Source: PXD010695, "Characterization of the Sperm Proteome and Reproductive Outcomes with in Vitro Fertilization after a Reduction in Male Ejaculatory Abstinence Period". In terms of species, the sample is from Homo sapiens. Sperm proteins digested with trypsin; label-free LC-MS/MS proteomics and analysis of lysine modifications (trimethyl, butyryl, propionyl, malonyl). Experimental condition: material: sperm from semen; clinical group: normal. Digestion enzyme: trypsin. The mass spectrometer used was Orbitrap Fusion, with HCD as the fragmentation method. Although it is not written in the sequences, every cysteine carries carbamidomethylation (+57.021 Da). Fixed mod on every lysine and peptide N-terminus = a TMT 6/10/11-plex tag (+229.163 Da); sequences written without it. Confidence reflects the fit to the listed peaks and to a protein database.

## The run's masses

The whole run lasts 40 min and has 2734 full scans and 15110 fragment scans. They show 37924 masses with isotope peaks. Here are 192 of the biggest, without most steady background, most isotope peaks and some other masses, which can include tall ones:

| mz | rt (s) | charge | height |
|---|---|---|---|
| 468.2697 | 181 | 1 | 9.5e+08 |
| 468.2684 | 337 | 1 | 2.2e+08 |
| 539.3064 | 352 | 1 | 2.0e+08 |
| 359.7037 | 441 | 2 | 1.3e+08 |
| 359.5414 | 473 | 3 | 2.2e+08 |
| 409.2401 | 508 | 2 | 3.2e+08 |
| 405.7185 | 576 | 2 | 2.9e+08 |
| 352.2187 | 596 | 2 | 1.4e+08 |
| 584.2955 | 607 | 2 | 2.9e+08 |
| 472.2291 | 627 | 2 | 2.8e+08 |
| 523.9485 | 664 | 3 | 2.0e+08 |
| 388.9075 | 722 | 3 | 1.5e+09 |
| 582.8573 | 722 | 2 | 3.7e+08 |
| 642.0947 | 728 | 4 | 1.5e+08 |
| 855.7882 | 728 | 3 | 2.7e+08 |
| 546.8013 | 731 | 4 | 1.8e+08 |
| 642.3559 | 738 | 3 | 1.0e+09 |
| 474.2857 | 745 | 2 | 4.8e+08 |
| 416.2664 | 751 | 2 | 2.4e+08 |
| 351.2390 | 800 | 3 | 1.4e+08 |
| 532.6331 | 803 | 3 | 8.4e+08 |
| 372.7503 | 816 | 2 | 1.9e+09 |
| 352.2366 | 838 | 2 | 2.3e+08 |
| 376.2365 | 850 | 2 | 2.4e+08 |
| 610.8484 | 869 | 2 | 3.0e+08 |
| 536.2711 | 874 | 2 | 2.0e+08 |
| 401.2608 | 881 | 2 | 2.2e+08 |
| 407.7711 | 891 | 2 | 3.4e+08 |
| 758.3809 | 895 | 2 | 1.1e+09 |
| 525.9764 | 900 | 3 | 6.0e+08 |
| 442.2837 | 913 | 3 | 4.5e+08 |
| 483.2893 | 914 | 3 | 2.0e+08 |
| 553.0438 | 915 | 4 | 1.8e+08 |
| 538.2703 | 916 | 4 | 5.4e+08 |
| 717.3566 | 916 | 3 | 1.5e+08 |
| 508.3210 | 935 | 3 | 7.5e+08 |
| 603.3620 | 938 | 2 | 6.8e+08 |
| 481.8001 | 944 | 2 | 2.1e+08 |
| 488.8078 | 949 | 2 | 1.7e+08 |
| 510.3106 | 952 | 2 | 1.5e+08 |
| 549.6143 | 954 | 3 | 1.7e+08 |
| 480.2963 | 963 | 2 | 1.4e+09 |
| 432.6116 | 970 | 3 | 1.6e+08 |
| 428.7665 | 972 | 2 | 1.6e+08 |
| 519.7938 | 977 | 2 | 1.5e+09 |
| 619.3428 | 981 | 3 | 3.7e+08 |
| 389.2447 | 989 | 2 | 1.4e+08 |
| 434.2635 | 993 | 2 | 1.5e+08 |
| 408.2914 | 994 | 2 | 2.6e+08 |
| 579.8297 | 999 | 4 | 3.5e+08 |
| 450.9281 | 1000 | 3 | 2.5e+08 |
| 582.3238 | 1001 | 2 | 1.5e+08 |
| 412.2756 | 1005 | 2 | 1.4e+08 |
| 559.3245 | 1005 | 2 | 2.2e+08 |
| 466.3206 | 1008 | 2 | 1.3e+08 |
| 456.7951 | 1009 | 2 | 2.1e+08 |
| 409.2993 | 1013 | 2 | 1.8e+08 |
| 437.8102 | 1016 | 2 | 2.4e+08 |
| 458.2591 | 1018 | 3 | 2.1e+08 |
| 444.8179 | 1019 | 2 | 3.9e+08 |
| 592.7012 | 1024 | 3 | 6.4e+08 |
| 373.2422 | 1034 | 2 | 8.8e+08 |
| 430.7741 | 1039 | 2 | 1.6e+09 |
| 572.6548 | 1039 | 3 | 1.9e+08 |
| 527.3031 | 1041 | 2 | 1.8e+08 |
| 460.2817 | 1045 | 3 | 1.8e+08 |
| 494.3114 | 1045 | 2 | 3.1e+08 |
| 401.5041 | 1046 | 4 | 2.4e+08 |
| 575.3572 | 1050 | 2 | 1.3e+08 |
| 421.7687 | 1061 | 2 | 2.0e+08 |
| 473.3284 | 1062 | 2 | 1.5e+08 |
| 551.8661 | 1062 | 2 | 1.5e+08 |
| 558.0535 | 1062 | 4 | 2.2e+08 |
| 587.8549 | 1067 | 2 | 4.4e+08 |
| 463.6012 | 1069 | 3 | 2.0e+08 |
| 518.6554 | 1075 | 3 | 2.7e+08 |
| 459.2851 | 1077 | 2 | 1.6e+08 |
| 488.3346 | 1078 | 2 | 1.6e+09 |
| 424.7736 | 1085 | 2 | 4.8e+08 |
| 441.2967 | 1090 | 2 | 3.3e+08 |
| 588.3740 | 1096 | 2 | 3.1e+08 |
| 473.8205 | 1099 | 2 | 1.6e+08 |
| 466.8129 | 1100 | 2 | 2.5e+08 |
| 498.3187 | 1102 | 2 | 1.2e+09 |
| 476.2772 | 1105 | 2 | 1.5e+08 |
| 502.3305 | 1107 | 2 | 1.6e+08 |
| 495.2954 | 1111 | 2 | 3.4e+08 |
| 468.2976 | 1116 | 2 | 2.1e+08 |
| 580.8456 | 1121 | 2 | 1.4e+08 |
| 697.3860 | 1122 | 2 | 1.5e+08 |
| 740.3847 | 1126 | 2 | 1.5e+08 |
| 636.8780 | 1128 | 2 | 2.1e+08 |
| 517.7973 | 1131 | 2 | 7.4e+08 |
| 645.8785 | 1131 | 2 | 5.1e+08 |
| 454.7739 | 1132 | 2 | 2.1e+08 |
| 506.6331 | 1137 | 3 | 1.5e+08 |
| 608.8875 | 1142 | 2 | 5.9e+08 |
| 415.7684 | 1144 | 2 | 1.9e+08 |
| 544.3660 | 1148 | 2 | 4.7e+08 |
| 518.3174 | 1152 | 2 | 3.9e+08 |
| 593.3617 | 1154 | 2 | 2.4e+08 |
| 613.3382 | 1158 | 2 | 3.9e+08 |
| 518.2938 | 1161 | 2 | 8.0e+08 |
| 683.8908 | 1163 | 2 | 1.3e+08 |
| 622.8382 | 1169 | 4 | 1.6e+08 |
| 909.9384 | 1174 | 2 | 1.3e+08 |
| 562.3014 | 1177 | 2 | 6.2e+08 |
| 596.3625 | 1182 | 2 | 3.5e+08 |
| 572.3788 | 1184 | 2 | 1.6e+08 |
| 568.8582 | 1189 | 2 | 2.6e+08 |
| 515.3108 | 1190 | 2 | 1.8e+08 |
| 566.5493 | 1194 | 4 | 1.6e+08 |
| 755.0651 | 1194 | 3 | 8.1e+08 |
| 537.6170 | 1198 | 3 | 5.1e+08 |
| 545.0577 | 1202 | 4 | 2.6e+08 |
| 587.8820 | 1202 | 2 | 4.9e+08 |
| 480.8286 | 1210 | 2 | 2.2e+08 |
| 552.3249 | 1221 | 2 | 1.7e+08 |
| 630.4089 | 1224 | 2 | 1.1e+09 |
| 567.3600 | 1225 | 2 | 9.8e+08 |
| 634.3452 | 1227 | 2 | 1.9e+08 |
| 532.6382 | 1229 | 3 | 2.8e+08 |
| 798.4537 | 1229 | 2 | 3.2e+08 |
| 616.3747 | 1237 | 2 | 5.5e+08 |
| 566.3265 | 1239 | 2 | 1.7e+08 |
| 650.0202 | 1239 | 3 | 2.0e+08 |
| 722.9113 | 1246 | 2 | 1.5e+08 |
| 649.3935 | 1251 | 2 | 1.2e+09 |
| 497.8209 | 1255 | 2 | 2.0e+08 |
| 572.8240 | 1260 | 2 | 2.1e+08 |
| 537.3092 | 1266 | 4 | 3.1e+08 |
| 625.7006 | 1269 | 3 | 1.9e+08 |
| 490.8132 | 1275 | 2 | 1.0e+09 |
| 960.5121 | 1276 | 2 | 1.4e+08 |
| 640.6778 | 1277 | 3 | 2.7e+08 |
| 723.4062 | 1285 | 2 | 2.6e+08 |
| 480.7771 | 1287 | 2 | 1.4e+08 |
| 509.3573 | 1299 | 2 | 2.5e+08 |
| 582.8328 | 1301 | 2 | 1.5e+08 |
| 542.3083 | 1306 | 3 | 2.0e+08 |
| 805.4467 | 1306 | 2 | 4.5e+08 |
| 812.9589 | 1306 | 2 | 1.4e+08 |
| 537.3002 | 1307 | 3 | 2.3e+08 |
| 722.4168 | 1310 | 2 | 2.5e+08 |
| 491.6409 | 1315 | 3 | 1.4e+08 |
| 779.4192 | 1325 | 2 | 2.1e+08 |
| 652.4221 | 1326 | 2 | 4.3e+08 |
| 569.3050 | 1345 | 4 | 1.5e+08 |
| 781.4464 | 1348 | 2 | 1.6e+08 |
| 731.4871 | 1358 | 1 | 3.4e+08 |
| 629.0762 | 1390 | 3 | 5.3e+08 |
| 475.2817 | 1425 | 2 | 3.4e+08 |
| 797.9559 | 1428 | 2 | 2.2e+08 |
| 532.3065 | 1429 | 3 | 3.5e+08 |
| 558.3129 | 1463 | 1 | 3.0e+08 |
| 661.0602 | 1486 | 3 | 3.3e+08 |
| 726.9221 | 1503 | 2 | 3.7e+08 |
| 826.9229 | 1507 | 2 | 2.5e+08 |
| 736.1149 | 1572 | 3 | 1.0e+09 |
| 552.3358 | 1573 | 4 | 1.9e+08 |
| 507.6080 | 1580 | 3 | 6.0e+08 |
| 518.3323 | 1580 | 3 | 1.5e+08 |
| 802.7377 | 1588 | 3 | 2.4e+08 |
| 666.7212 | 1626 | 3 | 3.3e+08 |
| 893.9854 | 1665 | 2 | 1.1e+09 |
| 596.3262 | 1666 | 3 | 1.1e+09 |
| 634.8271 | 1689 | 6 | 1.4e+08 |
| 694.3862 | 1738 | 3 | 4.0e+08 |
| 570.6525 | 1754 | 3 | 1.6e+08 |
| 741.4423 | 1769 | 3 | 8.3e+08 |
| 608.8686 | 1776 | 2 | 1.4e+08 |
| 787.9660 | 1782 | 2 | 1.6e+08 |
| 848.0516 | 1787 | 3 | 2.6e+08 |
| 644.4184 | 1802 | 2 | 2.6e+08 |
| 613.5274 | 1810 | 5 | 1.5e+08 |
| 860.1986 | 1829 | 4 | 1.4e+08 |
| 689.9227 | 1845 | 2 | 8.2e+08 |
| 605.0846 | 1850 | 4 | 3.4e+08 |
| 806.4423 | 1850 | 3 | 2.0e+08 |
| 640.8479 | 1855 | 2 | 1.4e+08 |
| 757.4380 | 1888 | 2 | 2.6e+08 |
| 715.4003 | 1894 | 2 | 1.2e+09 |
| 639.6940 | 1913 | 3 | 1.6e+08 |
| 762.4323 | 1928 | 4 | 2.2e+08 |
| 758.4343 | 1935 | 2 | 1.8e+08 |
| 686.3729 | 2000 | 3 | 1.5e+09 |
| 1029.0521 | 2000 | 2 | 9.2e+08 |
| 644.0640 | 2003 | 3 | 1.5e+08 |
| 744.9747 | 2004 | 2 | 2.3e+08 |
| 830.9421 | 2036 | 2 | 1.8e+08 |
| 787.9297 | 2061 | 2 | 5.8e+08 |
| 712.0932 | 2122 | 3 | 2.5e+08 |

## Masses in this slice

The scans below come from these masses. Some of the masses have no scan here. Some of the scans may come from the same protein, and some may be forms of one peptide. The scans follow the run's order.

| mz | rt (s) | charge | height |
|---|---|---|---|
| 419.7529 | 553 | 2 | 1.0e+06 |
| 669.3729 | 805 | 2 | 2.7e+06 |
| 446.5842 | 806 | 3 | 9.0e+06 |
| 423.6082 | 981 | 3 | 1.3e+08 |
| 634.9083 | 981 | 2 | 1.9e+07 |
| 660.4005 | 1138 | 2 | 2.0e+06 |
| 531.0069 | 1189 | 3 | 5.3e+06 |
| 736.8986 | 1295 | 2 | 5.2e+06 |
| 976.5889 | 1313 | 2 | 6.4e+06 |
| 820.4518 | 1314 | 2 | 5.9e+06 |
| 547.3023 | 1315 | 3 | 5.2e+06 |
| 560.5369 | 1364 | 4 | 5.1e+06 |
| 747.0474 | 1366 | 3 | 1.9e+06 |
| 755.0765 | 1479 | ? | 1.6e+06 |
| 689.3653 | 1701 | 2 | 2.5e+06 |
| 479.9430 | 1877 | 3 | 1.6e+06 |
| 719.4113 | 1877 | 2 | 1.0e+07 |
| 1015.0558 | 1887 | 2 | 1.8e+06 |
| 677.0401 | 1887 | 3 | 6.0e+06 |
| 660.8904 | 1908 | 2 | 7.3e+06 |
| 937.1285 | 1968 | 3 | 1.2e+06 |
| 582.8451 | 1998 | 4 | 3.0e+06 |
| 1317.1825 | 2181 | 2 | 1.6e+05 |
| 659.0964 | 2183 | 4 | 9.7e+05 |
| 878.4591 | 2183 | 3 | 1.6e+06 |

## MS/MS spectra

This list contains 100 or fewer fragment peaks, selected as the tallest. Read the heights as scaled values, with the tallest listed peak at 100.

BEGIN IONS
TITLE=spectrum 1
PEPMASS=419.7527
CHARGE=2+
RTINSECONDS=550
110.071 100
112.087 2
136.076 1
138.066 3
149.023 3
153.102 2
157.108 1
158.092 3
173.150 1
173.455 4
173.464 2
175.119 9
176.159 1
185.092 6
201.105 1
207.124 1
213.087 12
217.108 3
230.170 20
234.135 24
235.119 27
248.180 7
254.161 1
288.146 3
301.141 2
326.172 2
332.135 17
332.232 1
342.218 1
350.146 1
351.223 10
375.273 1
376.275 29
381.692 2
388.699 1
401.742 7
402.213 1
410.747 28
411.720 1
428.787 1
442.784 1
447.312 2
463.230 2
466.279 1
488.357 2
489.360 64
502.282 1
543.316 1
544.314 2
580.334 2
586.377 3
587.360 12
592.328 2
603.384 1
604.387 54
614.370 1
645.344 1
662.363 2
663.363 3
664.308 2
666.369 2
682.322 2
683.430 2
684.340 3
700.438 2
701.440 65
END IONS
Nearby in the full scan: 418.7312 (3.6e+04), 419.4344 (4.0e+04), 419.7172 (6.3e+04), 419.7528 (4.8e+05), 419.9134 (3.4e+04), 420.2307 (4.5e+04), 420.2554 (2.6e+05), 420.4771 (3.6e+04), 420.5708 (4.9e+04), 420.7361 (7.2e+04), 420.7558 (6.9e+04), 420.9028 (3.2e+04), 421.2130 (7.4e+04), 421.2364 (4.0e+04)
Rank 1: no confident match

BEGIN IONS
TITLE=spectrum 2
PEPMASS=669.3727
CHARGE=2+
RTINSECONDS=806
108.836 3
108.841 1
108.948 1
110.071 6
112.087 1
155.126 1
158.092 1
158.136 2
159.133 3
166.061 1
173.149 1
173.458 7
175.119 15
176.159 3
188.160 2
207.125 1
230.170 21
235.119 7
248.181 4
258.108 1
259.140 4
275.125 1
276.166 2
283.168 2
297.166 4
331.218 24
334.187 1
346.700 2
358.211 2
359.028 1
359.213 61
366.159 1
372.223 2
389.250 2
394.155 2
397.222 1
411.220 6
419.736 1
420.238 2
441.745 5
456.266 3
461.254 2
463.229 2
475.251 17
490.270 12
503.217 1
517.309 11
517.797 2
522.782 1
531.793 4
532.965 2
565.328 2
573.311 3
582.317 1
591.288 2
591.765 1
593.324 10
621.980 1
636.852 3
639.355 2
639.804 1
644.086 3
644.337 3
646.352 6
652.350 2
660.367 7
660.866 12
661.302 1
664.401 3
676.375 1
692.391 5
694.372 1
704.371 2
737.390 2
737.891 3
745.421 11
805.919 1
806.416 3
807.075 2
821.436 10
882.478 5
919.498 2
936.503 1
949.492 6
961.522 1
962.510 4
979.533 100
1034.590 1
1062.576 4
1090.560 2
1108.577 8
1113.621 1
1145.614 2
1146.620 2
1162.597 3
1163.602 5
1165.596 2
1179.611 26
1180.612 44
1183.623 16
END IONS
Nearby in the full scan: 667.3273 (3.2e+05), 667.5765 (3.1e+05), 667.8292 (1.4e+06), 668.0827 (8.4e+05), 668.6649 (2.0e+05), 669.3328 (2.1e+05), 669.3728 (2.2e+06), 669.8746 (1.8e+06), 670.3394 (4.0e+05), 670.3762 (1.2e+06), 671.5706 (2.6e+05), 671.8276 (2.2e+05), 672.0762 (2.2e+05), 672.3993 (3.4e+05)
Rank 1: EPHVEQITR
Confidence: firm
Close rivals: none found
From: Peroxynitrite isomerase THAP4 (THAP4, Q8WY91)
Fragment assignments: 110.071 is imm. H, 112.087 is imm. R-NH3, 158.092 is y1-NH3, 175.119 is y1, 207.125 is internal PH-CO, 230.170 is intact tag, 235.119 is internal PH, 258.108 is internal EQ, 259.140 is y2-NH3, 276.166 is y2, 331.218 is a1, 334.187 is internal PHV, 346.700 is b4²⁺, 359.213 is b1, 372.223 is y3-NH3, 389.250 is y3, 411.220 is b5²⁺, 441.745 is y7²⁺, 456.266 is b2, 463.229 is internal PHVE, 475.251 is b6²⁺, 490.270 is y8²⁺, 517.309 is y4, 522.782 is b7-H2O²⁺, 531.793 is b7²⁺, 565.328 is a3, 573.311 is b8-H2O²⁺, 582.317 is b8²⁺, 591.288 is internal PHVEQ, 593.324 is b3, 646.352 is y5, 660.367 is precursor-H2O²⁺, 660.866 is precursor-NH3²⁺, 664.401 is a4, 692.391 is b4, 704.371 is internal PHVEQI, 745.421 is y6, 821.436 is b5, 882.478 is y7, 949.492 is b6, 961.522 is y8-H2O, 962.510 is y8-NH3, 979.533 is y8, 1034.590 is a7, 1062.576 is b7, 1145.614 is b8-H2O, 1146.620 is b8-H2O M+1

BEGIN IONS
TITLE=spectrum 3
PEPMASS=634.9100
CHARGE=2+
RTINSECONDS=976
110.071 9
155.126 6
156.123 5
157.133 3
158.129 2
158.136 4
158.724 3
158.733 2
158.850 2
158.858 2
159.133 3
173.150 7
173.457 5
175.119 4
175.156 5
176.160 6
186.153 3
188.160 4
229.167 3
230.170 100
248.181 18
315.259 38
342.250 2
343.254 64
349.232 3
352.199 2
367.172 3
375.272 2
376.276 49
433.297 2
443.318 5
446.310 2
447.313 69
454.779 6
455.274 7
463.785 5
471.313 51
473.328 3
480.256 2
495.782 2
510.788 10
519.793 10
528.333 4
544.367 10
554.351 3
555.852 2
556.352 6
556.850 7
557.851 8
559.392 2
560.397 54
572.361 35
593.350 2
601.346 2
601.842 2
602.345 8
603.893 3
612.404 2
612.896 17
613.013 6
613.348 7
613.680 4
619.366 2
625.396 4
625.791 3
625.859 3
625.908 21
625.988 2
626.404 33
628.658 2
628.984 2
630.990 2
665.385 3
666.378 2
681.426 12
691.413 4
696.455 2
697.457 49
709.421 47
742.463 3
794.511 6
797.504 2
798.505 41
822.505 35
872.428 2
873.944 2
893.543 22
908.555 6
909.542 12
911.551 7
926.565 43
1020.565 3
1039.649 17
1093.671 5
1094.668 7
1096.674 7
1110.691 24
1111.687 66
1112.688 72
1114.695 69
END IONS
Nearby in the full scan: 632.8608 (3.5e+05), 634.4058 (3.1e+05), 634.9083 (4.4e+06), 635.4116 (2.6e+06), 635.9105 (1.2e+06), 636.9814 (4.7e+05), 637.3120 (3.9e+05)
Rank 1: IQTHLAK
Confidence: firm
Close rivals: none found
From: Tektin-3 (TEKT3, Q9BXF9)
Fragment assignments: 110.071 is imm. H, 230.170 is intact tag, 315.259 is a1, 343.254 is b1, 349.232 is y4²⁺, 352.199 is internal THL, 367.172 is internal QTH, 376.276 is y1, 443.318 is a2, 447.313 is y2, 454.779 is y6-H2O²⁺, 455.274 is y6-NH3²⁺, 463.785 is y6²⁺, 471.313 is b2, 480.256 is internal QTHL, 544.367 is a3, 554.351 is b3-H2O, 560.397 is y3, 572.361 is b3, 625.908 is precursor-H2O²⁺, 626.404 is precursor-H2O²⁺ M+1, 681.426 is a4, 691.413 is b4-H2O, 697.457 is y4, 709.421 is b4, 794.511 is a5, 798.505 is y5, 822.505 is b5, 893.543 is b6, 908.555 is y6-H2O, 909.542 is y6-NH3, 926.565 is y6

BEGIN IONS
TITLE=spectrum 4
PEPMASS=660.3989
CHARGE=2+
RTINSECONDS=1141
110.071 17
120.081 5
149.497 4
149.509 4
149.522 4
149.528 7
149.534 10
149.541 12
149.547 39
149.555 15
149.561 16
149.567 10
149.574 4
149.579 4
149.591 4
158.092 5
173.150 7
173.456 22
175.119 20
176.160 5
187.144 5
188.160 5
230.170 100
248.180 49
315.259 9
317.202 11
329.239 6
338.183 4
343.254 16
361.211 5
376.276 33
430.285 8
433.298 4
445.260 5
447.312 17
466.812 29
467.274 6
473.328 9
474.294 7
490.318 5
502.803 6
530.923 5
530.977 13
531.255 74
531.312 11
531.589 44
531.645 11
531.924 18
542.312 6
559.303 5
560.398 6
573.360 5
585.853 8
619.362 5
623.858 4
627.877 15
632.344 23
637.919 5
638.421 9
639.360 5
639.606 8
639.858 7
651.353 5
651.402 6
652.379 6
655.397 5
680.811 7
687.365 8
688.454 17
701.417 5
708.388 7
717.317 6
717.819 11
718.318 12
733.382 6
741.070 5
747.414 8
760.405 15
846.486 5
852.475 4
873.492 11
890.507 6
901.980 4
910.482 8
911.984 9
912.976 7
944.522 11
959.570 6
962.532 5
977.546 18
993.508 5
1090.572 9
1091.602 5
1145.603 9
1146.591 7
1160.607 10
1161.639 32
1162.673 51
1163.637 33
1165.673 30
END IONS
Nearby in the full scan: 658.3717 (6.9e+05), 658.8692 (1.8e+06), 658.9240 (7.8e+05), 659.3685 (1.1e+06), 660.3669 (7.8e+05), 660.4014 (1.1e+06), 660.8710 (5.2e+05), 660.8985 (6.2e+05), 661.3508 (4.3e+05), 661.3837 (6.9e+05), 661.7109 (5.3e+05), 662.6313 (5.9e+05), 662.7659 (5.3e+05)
Rank 1: LSSDQIAK
Confidence: firm
Close rivals: none found
From: Phosphatidate phosphatase LPIN2 (LPIN2, Q92539)
Fragment assignments: 230.170 is intact tag, 315.259 is a1, 343.254 is b1, 376.276 is y1, 430.285 is b2, 447.312 is y2, 560.398 is y3, 632.344 is b4, 651.402 is precursor-H2O²⁺, 688.454 is y4, 760.405 is b5, 873.492 is b6, 890.507 is y6, 944.522 is b7, 977.546 is y7

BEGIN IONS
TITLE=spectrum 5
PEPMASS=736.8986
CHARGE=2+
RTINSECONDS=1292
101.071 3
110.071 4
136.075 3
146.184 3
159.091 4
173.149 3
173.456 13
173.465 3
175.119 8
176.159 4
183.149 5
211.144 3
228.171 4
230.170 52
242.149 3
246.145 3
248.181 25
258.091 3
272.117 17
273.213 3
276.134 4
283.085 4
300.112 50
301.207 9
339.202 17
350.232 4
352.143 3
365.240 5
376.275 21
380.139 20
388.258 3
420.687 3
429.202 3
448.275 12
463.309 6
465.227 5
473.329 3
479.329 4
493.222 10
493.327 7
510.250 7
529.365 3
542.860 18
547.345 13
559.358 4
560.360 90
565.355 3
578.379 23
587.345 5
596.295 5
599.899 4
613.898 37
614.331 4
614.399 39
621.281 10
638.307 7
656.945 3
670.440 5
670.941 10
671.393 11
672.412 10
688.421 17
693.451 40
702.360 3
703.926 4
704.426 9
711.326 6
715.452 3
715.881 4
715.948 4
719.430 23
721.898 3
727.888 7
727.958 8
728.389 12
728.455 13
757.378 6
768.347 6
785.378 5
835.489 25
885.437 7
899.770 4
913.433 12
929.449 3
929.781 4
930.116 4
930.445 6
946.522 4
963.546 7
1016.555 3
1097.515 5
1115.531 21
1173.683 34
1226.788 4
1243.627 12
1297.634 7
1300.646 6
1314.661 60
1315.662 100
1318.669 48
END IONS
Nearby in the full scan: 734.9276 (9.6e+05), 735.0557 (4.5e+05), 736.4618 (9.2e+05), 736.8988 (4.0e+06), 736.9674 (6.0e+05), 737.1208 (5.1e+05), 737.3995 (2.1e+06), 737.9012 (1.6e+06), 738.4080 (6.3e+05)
Rank 1: no peptide assigned

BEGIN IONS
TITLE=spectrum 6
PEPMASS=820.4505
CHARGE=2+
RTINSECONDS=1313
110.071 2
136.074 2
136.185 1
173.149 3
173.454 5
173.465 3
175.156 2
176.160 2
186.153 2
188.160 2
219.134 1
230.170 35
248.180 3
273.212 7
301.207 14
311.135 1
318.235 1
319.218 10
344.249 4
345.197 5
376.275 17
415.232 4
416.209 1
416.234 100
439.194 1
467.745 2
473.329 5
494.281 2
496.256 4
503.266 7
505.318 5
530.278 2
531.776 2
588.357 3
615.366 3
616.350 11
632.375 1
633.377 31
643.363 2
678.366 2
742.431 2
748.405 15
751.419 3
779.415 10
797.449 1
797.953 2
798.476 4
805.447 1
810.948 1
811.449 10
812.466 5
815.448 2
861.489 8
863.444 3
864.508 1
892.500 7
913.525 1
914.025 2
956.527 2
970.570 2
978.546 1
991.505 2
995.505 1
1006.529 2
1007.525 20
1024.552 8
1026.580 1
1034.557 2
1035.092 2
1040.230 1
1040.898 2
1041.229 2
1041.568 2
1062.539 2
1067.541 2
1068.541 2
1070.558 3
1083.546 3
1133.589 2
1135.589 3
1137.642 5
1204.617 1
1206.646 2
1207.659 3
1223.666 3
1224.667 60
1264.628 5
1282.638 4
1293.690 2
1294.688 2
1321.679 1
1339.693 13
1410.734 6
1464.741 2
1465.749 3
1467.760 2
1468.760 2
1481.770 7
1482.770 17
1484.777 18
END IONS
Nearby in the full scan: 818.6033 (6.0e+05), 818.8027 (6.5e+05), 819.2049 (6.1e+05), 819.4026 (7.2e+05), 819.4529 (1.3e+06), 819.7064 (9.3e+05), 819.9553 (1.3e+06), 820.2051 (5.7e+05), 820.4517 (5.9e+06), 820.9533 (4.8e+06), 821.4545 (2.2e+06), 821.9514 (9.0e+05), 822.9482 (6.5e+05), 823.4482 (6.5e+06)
Rank 1: AN[+0.9840]SLYIDQEK
Confidence: firm
Close rivals: none found
From: Tektin-3 (TEKT3, Q9BXF9)
Fragment assignments: 136.074 is imm. Y, 230.170 is intact tag, 273.212 is a1, 301.207 is b1, 376.275 is y1, 416.234 is b2, 503.266 is b3, 505.318 is y2, 588.357 is a4, 615.366 is y3-H2O, 616.350 is b4, 633.377 is y3, 748.405 is y4, 751.419 is a5, 779.415 is b5, 811.449 is precursor-H2O²⁺, 861.489 is y5, 864.508 is a6, 892.500 is b6, 1007.525 is b7, 1024.552 is y6, 1135.589 is b8, 1137.642 is y7, 1206.646 is y8-H2O, 1207.659 is y8-H2O M+1, 1224.667 is y8, 1264.628 is b9, 1321.679 is y9-H2O, 1339.693 is y9

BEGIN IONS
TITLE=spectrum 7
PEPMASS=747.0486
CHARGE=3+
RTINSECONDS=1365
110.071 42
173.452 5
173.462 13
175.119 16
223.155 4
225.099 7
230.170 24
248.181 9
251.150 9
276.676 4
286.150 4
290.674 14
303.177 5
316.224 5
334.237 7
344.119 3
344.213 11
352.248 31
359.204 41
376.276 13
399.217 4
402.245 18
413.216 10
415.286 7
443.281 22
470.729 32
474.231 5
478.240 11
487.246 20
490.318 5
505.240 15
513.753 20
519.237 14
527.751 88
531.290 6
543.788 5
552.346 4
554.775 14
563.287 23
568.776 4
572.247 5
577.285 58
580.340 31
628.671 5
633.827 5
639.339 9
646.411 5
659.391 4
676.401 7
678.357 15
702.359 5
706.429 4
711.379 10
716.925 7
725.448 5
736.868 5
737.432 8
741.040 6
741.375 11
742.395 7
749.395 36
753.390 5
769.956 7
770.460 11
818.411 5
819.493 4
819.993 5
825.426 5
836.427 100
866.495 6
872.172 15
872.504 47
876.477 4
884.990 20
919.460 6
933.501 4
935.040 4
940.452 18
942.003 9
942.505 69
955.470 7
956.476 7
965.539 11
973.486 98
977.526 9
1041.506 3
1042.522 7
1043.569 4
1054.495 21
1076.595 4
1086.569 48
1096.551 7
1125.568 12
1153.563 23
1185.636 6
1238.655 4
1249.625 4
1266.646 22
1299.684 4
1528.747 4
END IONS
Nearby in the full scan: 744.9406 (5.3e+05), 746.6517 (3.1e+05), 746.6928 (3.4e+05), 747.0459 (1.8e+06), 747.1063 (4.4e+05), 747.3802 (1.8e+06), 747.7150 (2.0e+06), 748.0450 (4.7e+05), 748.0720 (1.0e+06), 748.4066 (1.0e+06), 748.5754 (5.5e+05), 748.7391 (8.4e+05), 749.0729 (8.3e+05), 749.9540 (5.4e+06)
Rank 1: NVHMNDNVLHSAFEVGAR
Confidence: firm
Close rivals: none found
From: GDP-L-fucose synthase (GFUS, Q13630)
Fragment assignments: 110.071 is imm. H, 175.119 is y1, 223.155 is internal LH-CO, 225.099 is internal HS, 230.170 is intact tag, 251.150 is internal LH, 286.150 is y3-NH3, 290.674 is b3²⁺, 303.177 is y3, 344.119 is internal NDN, 344.213 is b1, 402.245 is y4, 413.216 is b5²⁺, 415.286 is a2, 443.281 is b2, 470.729 is b6²⁺, 478.240 is y9-H2O²⁺, 487.246 is y9²⁺, 519.237 is b7-NH3²⁺, 527.751 is b7²⁺, 531.290 is y5, 543.788 is y10²⁺, 552.346 is a3, 568.776 is b8-NH3²⁺, 577.285 is b8²⁺, 580.340 is b3, 633.827 is b9²⁺, 678.357 is y6, 702.359 is b10²⁺, 711.379 is b4, 736.868 is b11-H2O²⁺, 741.040 is precursor-H2O³⁺, 741.375 is precursor-NH3³⁺, 749.395 is y7, 818.411 is y8-H2O, 825.426 is b5, 836.427 is y8, 940.452 is b6, 955.470 is y9-H2O, 956.476 is y9-H2O M+1, 973.486 is y9, 1054.495 is b7, 1086.569 is y10, 1125.568 is a8, 1153.563 is b8, 1185.636 is y11, 1238.655 is a9, 1249.625 is b9-NH3, 1266.646 is b9, 1299.684 is y12, 1528.747 is y14

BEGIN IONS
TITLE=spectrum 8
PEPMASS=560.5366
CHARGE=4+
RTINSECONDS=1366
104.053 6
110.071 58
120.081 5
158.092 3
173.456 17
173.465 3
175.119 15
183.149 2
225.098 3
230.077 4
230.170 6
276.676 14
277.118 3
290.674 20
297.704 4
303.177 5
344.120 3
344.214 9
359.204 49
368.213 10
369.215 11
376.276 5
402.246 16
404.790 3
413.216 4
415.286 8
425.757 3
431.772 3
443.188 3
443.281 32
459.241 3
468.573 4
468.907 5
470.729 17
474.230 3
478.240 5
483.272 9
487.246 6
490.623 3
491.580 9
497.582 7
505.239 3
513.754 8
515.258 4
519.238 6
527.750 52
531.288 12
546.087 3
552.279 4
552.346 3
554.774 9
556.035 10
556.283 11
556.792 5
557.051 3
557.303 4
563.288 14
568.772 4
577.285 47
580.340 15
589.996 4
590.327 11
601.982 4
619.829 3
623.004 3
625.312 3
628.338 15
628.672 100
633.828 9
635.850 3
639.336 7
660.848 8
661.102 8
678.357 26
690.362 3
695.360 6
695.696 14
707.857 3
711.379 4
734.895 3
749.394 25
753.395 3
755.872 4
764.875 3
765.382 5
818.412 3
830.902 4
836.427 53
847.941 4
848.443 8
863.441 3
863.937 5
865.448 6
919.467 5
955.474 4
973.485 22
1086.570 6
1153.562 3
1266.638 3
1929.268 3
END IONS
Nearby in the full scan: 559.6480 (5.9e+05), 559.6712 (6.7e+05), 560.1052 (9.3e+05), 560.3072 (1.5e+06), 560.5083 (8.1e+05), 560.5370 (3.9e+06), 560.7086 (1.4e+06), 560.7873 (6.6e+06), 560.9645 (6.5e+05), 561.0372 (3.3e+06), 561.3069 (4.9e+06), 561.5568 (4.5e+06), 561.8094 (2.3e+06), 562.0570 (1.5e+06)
The same neutral mass as scan 7, in a different charge state and at about the same time. Shared peaks include that scan's y4, y5, y6, y7, y8, y9, y9²⁺ and y10.
Rank 1: NVHMNDNVLHSAFEVGAR
Confidence: firm
Close rivals: none found
From: GDP-L-fucose synthase (GFUS, Q13630)
Fragment assignments: 104.053 is imm. M, 110.071 is imm. H, 120.081 is imm. F, 158.092 is y1-NH3, 175.119 is y1, 225.098 is internal HS, 230.077 is internal ND, 230.170 is intact tag, 277.118 is internal FE, 290.674 is b3²⁺, 303.177 is y3, 344.120 is internal NDN, 344.214 is b1, 402.246 is y4, 413.216 is b5²⁺, 415.286 is a2, 443.188 is internal NDNV, 443.281 is b2, 468.573 is b10³⁺, 468.907 is b10³⁺ M+1, 470.729 is b6²⁺, 478.240 is y9-H2O²⁺, 487.246 is y9²⁺, 497.582 is b11³⁺, 519.238 is b7-NH3²⁺, 527.750 is b7²⁺, 531.288 is y5, 552.346 is a3, 556.035 is precursor-H2O⁴⁺, 556.283 is precursor-NH3⁴⁺, 568.772 is b8-NH3²⁺, 577.285 is b8²⁺, 580.340 is b3, 625.312 is b9-NH3²⁺, 633.828 is b9²⁺, 678.357 is y6, 707.857 is y13²⁺, 711.379 is b4, 749.394 is y7, 755.872 is y14-H2O²⁺, 764.875 is y14²⁺, 818.412 is y8-H2O, 836.427 is y8, 955.474 is y9-H2O, 973.485 is y9, 1086.570 is y10, 1153.562 is b8, 1266.638 is b9

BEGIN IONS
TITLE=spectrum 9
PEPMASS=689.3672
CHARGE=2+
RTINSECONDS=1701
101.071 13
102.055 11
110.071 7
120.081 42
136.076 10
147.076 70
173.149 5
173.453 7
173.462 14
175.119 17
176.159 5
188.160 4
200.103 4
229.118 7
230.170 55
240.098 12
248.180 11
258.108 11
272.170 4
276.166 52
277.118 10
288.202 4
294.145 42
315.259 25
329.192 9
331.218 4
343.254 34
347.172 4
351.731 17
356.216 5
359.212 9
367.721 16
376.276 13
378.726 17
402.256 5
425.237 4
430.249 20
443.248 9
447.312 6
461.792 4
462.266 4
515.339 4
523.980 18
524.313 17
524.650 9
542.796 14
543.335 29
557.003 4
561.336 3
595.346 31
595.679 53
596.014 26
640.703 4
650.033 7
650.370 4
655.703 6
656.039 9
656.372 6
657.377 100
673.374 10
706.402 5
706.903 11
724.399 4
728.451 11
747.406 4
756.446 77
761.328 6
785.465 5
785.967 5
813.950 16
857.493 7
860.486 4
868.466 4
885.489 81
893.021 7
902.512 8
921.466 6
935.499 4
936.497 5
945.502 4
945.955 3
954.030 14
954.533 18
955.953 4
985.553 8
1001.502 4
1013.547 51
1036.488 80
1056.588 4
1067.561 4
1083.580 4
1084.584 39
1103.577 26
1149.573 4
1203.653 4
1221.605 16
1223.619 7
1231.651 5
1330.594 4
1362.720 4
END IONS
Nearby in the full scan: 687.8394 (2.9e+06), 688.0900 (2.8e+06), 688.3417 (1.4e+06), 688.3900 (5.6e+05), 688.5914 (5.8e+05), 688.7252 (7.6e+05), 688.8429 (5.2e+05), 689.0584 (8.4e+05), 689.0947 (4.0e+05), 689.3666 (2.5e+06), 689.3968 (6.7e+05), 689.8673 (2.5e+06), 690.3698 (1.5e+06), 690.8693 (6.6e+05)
Rank 1: EAINVEQAFQ
Confidence: firm
Close rivals: none found
From: Ras-related protein Rab-7a (RAB7A, P51149)
Fragment assignments: 101.071 is imm. Q, 102.055 is imm. E, 120.081 is imm. F, 147.076 is y1, 230.170 is intact tag, 277.118 is y2-NH3, 294.145 is y2, 331.218 is a1, 347.172 is y3-H2O, 359.212 is b1, 402.256 is a2, 430.249 is b2, 515.339 is a3, 543.335 is b3, 657.377 is b4, 728.451 is a5, 756.446 is b5, 857.493 is a6, 868.466 is b6-NH3, 885.489 is b6, 985.553 is a7, 1001.502 is y9-H2O, 1013.547 is b7, 1056.588 is a8, 1067.561 is b8-NH3, 1084.584 is b8, 1203.653 is a9, 1231.651 is b9

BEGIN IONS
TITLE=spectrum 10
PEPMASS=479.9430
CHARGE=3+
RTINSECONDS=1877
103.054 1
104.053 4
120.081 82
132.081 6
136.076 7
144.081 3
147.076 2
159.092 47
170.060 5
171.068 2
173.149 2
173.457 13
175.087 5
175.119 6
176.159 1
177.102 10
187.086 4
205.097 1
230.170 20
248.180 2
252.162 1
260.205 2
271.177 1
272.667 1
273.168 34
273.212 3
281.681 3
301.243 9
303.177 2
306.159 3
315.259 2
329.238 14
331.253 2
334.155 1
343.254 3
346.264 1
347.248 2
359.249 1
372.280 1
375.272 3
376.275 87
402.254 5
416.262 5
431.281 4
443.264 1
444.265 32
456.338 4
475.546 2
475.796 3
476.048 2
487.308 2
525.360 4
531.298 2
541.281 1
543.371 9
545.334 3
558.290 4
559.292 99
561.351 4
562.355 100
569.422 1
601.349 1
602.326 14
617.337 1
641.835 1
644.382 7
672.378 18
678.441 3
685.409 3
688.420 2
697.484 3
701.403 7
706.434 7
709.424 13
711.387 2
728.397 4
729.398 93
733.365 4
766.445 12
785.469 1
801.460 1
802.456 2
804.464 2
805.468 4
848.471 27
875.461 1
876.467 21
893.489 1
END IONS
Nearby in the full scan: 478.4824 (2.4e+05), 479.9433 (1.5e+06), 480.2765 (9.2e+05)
Rank 1: VN[+0.9840]DIGFWK
Confidence: firm
Close rivals: none found
From: Tektin-3 (TEKT3, Q9BXF9)
Fragment assignments: 120.081 is imm. F, 159.092 is imm. W, 177.102 is internal GF-CO, 205.097 is internal GF, 230.170 is intact tag, 273.168 is y2-NH3²⁺, 281.681 is y2²⁺, 301.243 is a1, 306.159 is internal FW-CO, 329.238 is b1, 334.155 is internal FW, 359.249 is y1-NH3, 376.275 is y1, 444.265 is b2, 531.298 is a3, 541.281 is b3-H2O, 545.334 is y2-NH3, 559.292 is b3, 562.355 is y2, 644.382 is a4, 672.378 is b4, 701.403 is a5, 709.424 is y3, 711.387 is b5-H2O, 729.398 is b5, 766.445 is y4, 848.471 is a6, 876.467 is b6

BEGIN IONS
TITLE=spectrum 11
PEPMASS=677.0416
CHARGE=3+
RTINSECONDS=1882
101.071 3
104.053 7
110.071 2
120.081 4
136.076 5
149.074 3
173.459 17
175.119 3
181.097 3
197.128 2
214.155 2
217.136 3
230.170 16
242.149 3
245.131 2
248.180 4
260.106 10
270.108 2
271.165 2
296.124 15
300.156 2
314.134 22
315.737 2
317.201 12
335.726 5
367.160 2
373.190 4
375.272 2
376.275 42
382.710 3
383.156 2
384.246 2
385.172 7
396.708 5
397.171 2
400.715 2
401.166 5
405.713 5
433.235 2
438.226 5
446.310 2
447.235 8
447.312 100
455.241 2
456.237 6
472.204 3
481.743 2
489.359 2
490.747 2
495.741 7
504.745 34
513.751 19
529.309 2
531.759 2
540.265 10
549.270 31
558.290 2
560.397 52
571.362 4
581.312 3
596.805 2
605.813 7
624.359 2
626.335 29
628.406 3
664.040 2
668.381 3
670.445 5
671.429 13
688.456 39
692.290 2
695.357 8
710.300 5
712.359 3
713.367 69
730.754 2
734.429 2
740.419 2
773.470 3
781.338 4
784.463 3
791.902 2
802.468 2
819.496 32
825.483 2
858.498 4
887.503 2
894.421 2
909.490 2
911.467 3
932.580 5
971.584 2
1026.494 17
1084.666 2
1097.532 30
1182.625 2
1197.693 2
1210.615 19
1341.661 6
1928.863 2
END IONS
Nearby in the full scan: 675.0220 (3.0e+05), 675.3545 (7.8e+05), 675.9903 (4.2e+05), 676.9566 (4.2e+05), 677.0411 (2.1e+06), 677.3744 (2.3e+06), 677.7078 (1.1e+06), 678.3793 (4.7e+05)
Rank 1: SPPDSPTDALMQLAK
Confidence: firm
Close rivals: none found
From: Isoform 2 of Talin-1 (TLN1, Q9Y490-2)
Fragment assignments: 101.071 is imm. Q, 104.053 is imm. M, 214.155 is internal QL-CO, 217.136 is internal LM-CO, 230.170 is intact tag, 242.149 is internal QL, 245.131 is internal LM, 260.106 is internal MQ, 296.124 is internal PTD-H2O, 300.156 is internal DAL, 314.134 is internal PTD, 317.201 is b1, 373.190 is internal LMQ, 376.275 is y1, 385.172 is internal PTDA, 397.171 is internal PPDS, 401.166 is internal DSPT, 447.312 is y2, 560.397 is y3, 626.335 is b4, 670.445 is y4-H2O, 671.429 is y4-NH3, 688.456 is y4, 695.357 is b5-H2O, 713.367 is b5, 802.468 is y5-NH3, 819.496 is y5, 911.467 is b7, 932.580 is y6, 1026.494 is b8, 1097.532 is b9, 1182.625 is a10, 1210.615 is b10, 1341.661 is b11

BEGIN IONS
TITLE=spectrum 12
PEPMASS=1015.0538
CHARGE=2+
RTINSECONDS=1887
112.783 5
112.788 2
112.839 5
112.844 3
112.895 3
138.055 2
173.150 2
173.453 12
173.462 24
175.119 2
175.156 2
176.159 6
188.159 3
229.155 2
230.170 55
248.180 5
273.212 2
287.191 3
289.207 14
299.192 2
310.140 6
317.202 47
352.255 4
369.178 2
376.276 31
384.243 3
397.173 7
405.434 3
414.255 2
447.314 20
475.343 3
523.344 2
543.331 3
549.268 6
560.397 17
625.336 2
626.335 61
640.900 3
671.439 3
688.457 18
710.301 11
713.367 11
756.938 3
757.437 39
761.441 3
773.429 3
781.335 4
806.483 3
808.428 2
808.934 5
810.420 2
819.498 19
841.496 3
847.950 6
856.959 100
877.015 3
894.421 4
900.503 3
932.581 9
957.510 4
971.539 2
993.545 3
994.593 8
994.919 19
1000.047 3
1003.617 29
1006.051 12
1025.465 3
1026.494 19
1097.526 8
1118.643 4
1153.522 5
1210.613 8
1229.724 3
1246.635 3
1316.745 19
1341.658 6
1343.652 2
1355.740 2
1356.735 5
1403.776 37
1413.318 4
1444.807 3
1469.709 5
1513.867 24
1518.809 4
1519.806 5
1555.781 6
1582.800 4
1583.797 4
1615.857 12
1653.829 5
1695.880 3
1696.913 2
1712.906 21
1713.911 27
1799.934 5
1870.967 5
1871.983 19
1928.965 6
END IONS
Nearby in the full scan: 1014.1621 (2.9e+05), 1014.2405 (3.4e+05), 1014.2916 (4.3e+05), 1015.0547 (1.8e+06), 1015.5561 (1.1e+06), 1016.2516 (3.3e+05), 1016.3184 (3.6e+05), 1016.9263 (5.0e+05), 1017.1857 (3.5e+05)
Same neutral mass as scan 11, at another charge and at about the same time. The peaks in common include scan 11's b10, b11, y1, y2, y3, y4, y5 and y6.
Rank 1: SPPDSPTDALMQLAK
Confidence: firm
Close rivals: none found
From: Isoform 2 of Talin-1 (TLN1, Q9Y490-2)
Fragment assignments: 230.170 is intact tag, 289.207 is a1, 310.140 is internal PPD, 317.202 is b1, 376.276 is y1, 397.173 is internal PPDS, 414.255 is b2, 447.314 is y2, 560.397 is y3, 626.335 is b4, 688.457 is y4, 713.367 is b5, 808.428 is y13²⁺, 810.420 is b6, 819.498 is y5, 847.950 is y14-H2O²⁺, 856.959 is y14²⁺, 932.581 is y6, 1003.617 is y7, 1006.051 is precursor-H2O²⁺, 1026.494 is b8, 1097.526 is b9, 1118.643 is y8, 1210.613 is b10, 1316.745 is y10, 1341.658 is b11, 1403.776 is y11, 1469.709 is b12, 1518.809 is y12, 1519.806 is y12 M+1, 1582.800 is b13, 1583.797 is b13 M+1, 1615.857 is y13, 1653.829 is b14, 1695.880 is y14-NH3, 1712.906 is y14, 1713.911 is y14 M+1

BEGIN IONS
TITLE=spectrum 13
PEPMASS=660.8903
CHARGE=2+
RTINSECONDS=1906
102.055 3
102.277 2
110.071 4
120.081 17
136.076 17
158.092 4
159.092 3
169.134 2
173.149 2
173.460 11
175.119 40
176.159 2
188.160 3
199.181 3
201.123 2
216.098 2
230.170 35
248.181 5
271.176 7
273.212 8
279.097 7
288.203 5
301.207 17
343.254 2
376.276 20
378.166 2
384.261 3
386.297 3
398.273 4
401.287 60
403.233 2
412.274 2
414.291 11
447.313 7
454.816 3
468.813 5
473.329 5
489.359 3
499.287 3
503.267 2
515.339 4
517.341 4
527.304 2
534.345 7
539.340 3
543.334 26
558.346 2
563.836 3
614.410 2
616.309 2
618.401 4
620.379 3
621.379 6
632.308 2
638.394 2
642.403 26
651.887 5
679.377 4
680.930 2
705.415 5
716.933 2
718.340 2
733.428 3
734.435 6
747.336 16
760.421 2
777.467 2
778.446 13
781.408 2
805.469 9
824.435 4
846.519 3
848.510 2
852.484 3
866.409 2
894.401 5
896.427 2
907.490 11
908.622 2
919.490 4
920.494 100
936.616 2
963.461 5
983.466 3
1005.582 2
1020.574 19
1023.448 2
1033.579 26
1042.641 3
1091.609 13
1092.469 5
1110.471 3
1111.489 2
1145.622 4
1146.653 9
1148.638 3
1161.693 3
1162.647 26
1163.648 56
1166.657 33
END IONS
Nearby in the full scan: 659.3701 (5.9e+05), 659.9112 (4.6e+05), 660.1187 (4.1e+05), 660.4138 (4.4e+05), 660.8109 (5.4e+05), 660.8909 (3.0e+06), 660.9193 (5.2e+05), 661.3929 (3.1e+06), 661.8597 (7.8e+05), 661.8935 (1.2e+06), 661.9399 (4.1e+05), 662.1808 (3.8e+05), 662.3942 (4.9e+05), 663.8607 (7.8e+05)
Rank 1: ALEVYDLIR
Confidence: firm
Close rivals: none found
From: Cytosolic iron-sulfur assembly component 2A (CIAO2A, Q9H5X1)
Fragment assignments: 102.055 is imm. E, 136.076 is imm. Y, 158.092 is y1-NH3, 175.119 is y1, 230.170 is intact tag, 271.176 is y2-NH3, 273.212 is a1, 279.097 is internal YD, 288.203 is y2, 301.207 is b1, 378.166 is internal VYD, 384.261 is y3-NH3, 386.297 is a2, 401.287 is y3, 414.291 is b2, 499.287 is y4-NH3, 515.339 is a3, 543.334 is b3, 614.410 is a4, 642.403 is b4, 651.887 is precursor-H2O²⁺, 679.377 is y5, 777.467 is a5, 778.446 is y6, 805.469 is b5, 907.490 is y7, 920.494 is b6, 1005.582 is a7, 1020.574 is y8, 1033.579 is b7, 1146.653 is b8

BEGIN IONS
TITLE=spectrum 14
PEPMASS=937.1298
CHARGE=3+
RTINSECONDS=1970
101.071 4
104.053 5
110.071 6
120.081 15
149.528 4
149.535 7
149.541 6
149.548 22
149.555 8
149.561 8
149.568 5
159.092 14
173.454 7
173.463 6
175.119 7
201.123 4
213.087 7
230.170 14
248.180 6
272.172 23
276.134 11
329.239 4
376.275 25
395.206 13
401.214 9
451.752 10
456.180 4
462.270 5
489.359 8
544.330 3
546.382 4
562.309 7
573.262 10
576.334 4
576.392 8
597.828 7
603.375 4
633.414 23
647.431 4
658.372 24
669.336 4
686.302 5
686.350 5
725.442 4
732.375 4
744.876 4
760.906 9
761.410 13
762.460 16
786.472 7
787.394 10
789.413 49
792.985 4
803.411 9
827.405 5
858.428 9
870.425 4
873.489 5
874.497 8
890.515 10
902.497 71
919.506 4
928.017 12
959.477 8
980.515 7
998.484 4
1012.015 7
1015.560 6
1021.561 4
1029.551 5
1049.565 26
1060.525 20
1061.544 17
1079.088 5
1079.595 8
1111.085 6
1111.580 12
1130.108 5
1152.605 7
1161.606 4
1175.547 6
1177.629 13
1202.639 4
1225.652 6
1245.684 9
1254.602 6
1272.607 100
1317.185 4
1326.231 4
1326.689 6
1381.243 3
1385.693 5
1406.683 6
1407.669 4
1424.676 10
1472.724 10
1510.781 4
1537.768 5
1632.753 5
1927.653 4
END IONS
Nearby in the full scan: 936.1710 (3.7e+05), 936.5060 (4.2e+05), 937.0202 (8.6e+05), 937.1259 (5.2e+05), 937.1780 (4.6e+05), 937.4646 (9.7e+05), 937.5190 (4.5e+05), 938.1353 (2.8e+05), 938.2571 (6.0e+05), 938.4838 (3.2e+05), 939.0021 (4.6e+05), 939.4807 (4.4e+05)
Rank 1: GGLSNMLFQCSLPDTTATLGDEPR
Confidence: firm
Close rivals: none found
From: Choline kinase alpha (CHKA, P35790)
Fragment assignments: 101.071 is imm. Q, 104.053 is imm. M, 120.081 is imm. F, 175.119 is y1, 201.123 is internal LS, 213.087 is internal PD, 230.170 is intact tag, 272.172 is y2, 276.134 is internal FQ, 401.214 is y3, 544.330 is b4, 573.262 is y5, 658.372 is b5, 686.350 is y6, 787.394 is y7, 789.413 is b6, 858.428 is y8, 874.497 is a7, 902.497 is b7, 959.477 is y9, 1049.565 is b8, 1060.525 is y10, 1175.547 is y11, 1177.629 is b9, 1254.602 is y12-H2O, 1272.607 is y12, 1385.693 is y13, 1406.683 is b11-H2O, 1407.669 is b11-NH3, 1424.676 is b11, 1472.724 is y14, 1537.768 is b12, 1632.753 is y15

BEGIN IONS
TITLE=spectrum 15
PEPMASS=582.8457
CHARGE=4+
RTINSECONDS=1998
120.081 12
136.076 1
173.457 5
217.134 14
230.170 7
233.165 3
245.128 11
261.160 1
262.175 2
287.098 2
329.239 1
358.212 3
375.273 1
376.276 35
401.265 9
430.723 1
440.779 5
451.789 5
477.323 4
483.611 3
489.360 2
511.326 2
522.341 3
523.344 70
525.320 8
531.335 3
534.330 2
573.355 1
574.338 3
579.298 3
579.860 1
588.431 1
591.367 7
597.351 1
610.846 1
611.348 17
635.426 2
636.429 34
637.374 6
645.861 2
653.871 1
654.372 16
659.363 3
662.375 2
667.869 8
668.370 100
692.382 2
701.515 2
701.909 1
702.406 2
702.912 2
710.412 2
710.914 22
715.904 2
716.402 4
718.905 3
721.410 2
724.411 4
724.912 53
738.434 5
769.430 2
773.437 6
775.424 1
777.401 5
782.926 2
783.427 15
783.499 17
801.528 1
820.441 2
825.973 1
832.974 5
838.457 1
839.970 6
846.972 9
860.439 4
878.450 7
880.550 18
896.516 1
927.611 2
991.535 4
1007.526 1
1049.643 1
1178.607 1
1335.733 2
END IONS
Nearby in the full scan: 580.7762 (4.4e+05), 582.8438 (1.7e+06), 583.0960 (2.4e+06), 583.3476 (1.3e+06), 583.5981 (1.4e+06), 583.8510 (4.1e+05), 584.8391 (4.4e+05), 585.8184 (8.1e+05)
Rank 1: VKDTFN[+0.9840]GNLPFLFK
Confidence: good
Close rivals: none found
From: Mannose-6-phosphate isomerase (MPI, P34949)
Fragment assignments: 120.081 is imm. F, 217.134 is internal PF-CO, 230.170 is intact tag, 233.165 is internal FL-CO, 245.128 is internal PF, 261.160 is internal FL, 262.175 is y2²⁺, 287.098 is internal N[+0.9840]GN, 329.239 is b1, 358.212 is internal LPF, 376.276 is y1, 401.265 is b3²⁺, 440.779 is y5²⁺, 451.789 is b4²⁺, 523.344 is y2, 525.320 is b5²⁺, 574.338 is y8-NH3²⁺, 611.348 is b7²⁺, 636.429 is y3, 659.363 is b8-H2O²⁺, 668.370 is b8²⁺, 715.904 is b9-H2O²⁺, 716.402 is b9-NH3²⁺, 721.410 is internal KDTF, 724.912 is b9²⁺, 773.437 is b10²⁺, 783.499 is y4, 801.528 is b3, 838.457 is b11-NH3²⁺, 846.972 is b11²⁺, 880.550 is y5, 1049.643 is b5, 1335.733 is b8

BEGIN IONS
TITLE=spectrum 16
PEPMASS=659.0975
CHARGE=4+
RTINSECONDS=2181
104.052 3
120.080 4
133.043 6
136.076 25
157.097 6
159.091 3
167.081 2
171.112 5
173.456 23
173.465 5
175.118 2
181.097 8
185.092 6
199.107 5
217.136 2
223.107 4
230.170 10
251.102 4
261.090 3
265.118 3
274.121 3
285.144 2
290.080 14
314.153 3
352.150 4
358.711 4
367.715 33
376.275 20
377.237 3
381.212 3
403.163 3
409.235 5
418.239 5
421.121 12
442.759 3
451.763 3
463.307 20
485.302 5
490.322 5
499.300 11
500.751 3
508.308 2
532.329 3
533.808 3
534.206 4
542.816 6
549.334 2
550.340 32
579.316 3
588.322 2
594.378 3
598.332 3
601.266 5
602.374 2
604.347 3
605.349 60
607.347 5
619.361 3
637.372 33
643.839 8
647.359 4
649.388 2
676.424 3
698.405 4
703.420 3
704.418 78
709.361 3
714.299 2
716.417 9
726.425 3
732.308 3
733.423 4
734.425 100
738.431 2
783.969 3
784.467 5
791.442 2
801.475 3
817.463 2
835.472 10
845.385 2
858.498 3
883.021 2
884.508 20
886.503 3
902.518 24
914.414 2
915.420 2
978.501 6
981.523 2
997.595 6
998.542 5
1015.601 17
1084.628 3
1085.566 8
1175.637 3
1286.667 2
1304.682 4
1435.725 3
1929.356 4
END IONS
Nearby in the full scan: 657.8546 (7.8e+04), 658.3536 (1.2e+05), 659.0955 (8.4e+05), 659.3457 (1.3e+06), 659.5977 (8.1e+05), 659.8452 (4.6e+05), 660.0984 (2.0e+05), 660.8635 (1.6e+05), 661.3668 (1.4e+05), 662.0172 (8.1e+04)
Rank 1: FIDVPTLCEMLSYTPSSSK
Confidence: firm
Close rivals: none found
From: Mannose-6-phosphate isomerase (MPI, P34949)
Fragment assignments: 104.052 is imm. M, 120.080 is imm. F, 133.043 is imm. C(cam), 136.076 is imm. Y, 157.097 is internal PS-CO, 167.081 is internal PS-H2O, 171.112 is internal PT-CO, 181.097 is internal PT-H2O, 185.092 is internal PS, 199.107 is internal PT, 223.107 is internal SY-CO, 230.170 is intact tag, 251.102 is internal SY, 261.090 is internal EM, 265.118 is internal YT, 274.121 is internal LC, 290.080 is internal CE, 352.150 is internal SYT, 358.711 is y5-H2O²⁺, 367.715 is y5²⁺, 376.275 is y1, 377.237 is b1, 403.163 is internal LCE, 409.235 is y6-H2O²⁺, 418.239 is y6²⁺, 421.121 is internal CEM, 463.307 is y2, 490.322 is b2, 532.329 is y3-H2O, 534.206 is internal LCEM, 550.340 is y3, 601.266 is internal PTLCE, 605.349 is b3, 619.361 is y4-H2O, 637.372 is y4, 676.424 is a4, 704.418 is b4, 716.417 is y5-H2O, 732.308 is internal PTLCEM, 734.425 is y5, 801.475 is b5, 817.463 is y6-H2O, 835.472 is y6, 884.508 is b6-H2O, 902.518 is b6, 997.595 is b7-H2O, 998.542 is y7, 1015.601 is b7, 1085.566 is y8, 1175.637 is b8, 1286.667 is b9-H2O, 1304.682 is b9, 1435.725 is b10

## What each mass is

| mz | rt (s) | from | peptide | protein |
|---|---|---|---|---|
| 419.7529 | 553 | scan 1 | not assigned | - |
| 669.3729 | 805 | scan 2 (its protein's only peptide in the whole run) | EPHVEQITR | THAP4 (rests on one peptide) |
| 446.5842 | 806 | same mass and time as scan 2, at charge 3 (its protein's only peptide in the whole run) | EPHVEQITR | THAP4 (rests on one peptide) |
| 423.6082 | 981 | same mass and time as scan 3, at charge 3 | IQTHLAK | TEKT3 |
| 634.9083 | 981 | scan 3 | IQTHLAK | TEKT3 |
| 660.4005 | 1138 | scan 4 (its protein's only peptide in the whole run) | LSSDQIAK | LPIN2 (rests on one peptide) |
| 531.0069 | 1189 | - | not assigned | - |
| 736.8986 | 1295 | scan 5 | not assigned | - |
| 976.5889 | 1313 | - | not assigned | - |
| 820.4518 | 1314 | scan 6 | AN[+0.9840]SLYIDQEK | TEKT3 |
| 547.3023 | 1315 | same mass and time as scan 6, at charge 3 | AN[+0.9840]SLYIDQEK | TEKT3 |
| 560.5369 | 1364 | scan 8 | NVHMNDNVLHSAFEVGAR | GFUS |
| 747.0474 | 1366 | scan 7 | NVHMNDNVLHSAFEVGAR | GFUS |
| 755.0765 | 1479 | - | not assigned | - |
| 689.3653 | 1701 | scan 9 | EAINVEQAFQ | RAB7A |
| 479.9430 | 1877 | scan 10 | VN[+0.9840]DIGFWK | TEKT3 |
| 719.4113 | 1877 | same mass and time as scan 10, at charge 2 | VN[+0.9840]DIGFWK | TEKT3 |
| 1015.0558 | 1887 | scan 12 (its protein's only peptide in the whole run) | SPPDSPTDALMQLAK | TLN1 (rests on one peptide) |
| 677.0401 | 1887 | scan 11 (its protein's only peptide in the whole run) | SPPDSPTDALMQLAK | TLN1 (rests on one peptide) |
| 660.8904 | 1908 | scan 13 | ALEVYDLIR | CIAO2A |
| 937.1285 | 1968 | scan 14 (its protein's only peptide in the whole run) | GGLSNMLFQCSLPDTTATLGDEPR | CHKA (rests on one peptide) |
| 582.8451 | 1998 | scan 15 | VKDTFN[+0.9840]GNLPFLFK | MPI |
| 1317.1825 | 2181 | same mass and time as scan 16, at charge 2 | FIDVPTLCEMLSYTPSSSK | MPI |
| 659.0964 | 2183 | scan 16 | FIDVPTLCEMLSYTPSSSK | MPI |
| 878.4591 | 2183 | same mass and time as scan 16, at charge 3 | FIDVPTLCEMLSYTPSSSK | MPI |

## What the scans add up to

- Scans 3, 6 and 10: 3 peptides of Tektin-3 (TEKT3, Q9BXF9). These scans cover residues 150-157, 361-367 and 463-472 of its 490 residues.
- Scans 15 and 16: 2 peptides of Mannose-6-phosphate isomerase (MPI, P34949). These scans cover residues 86-99 and 302-320 of its 423 residues.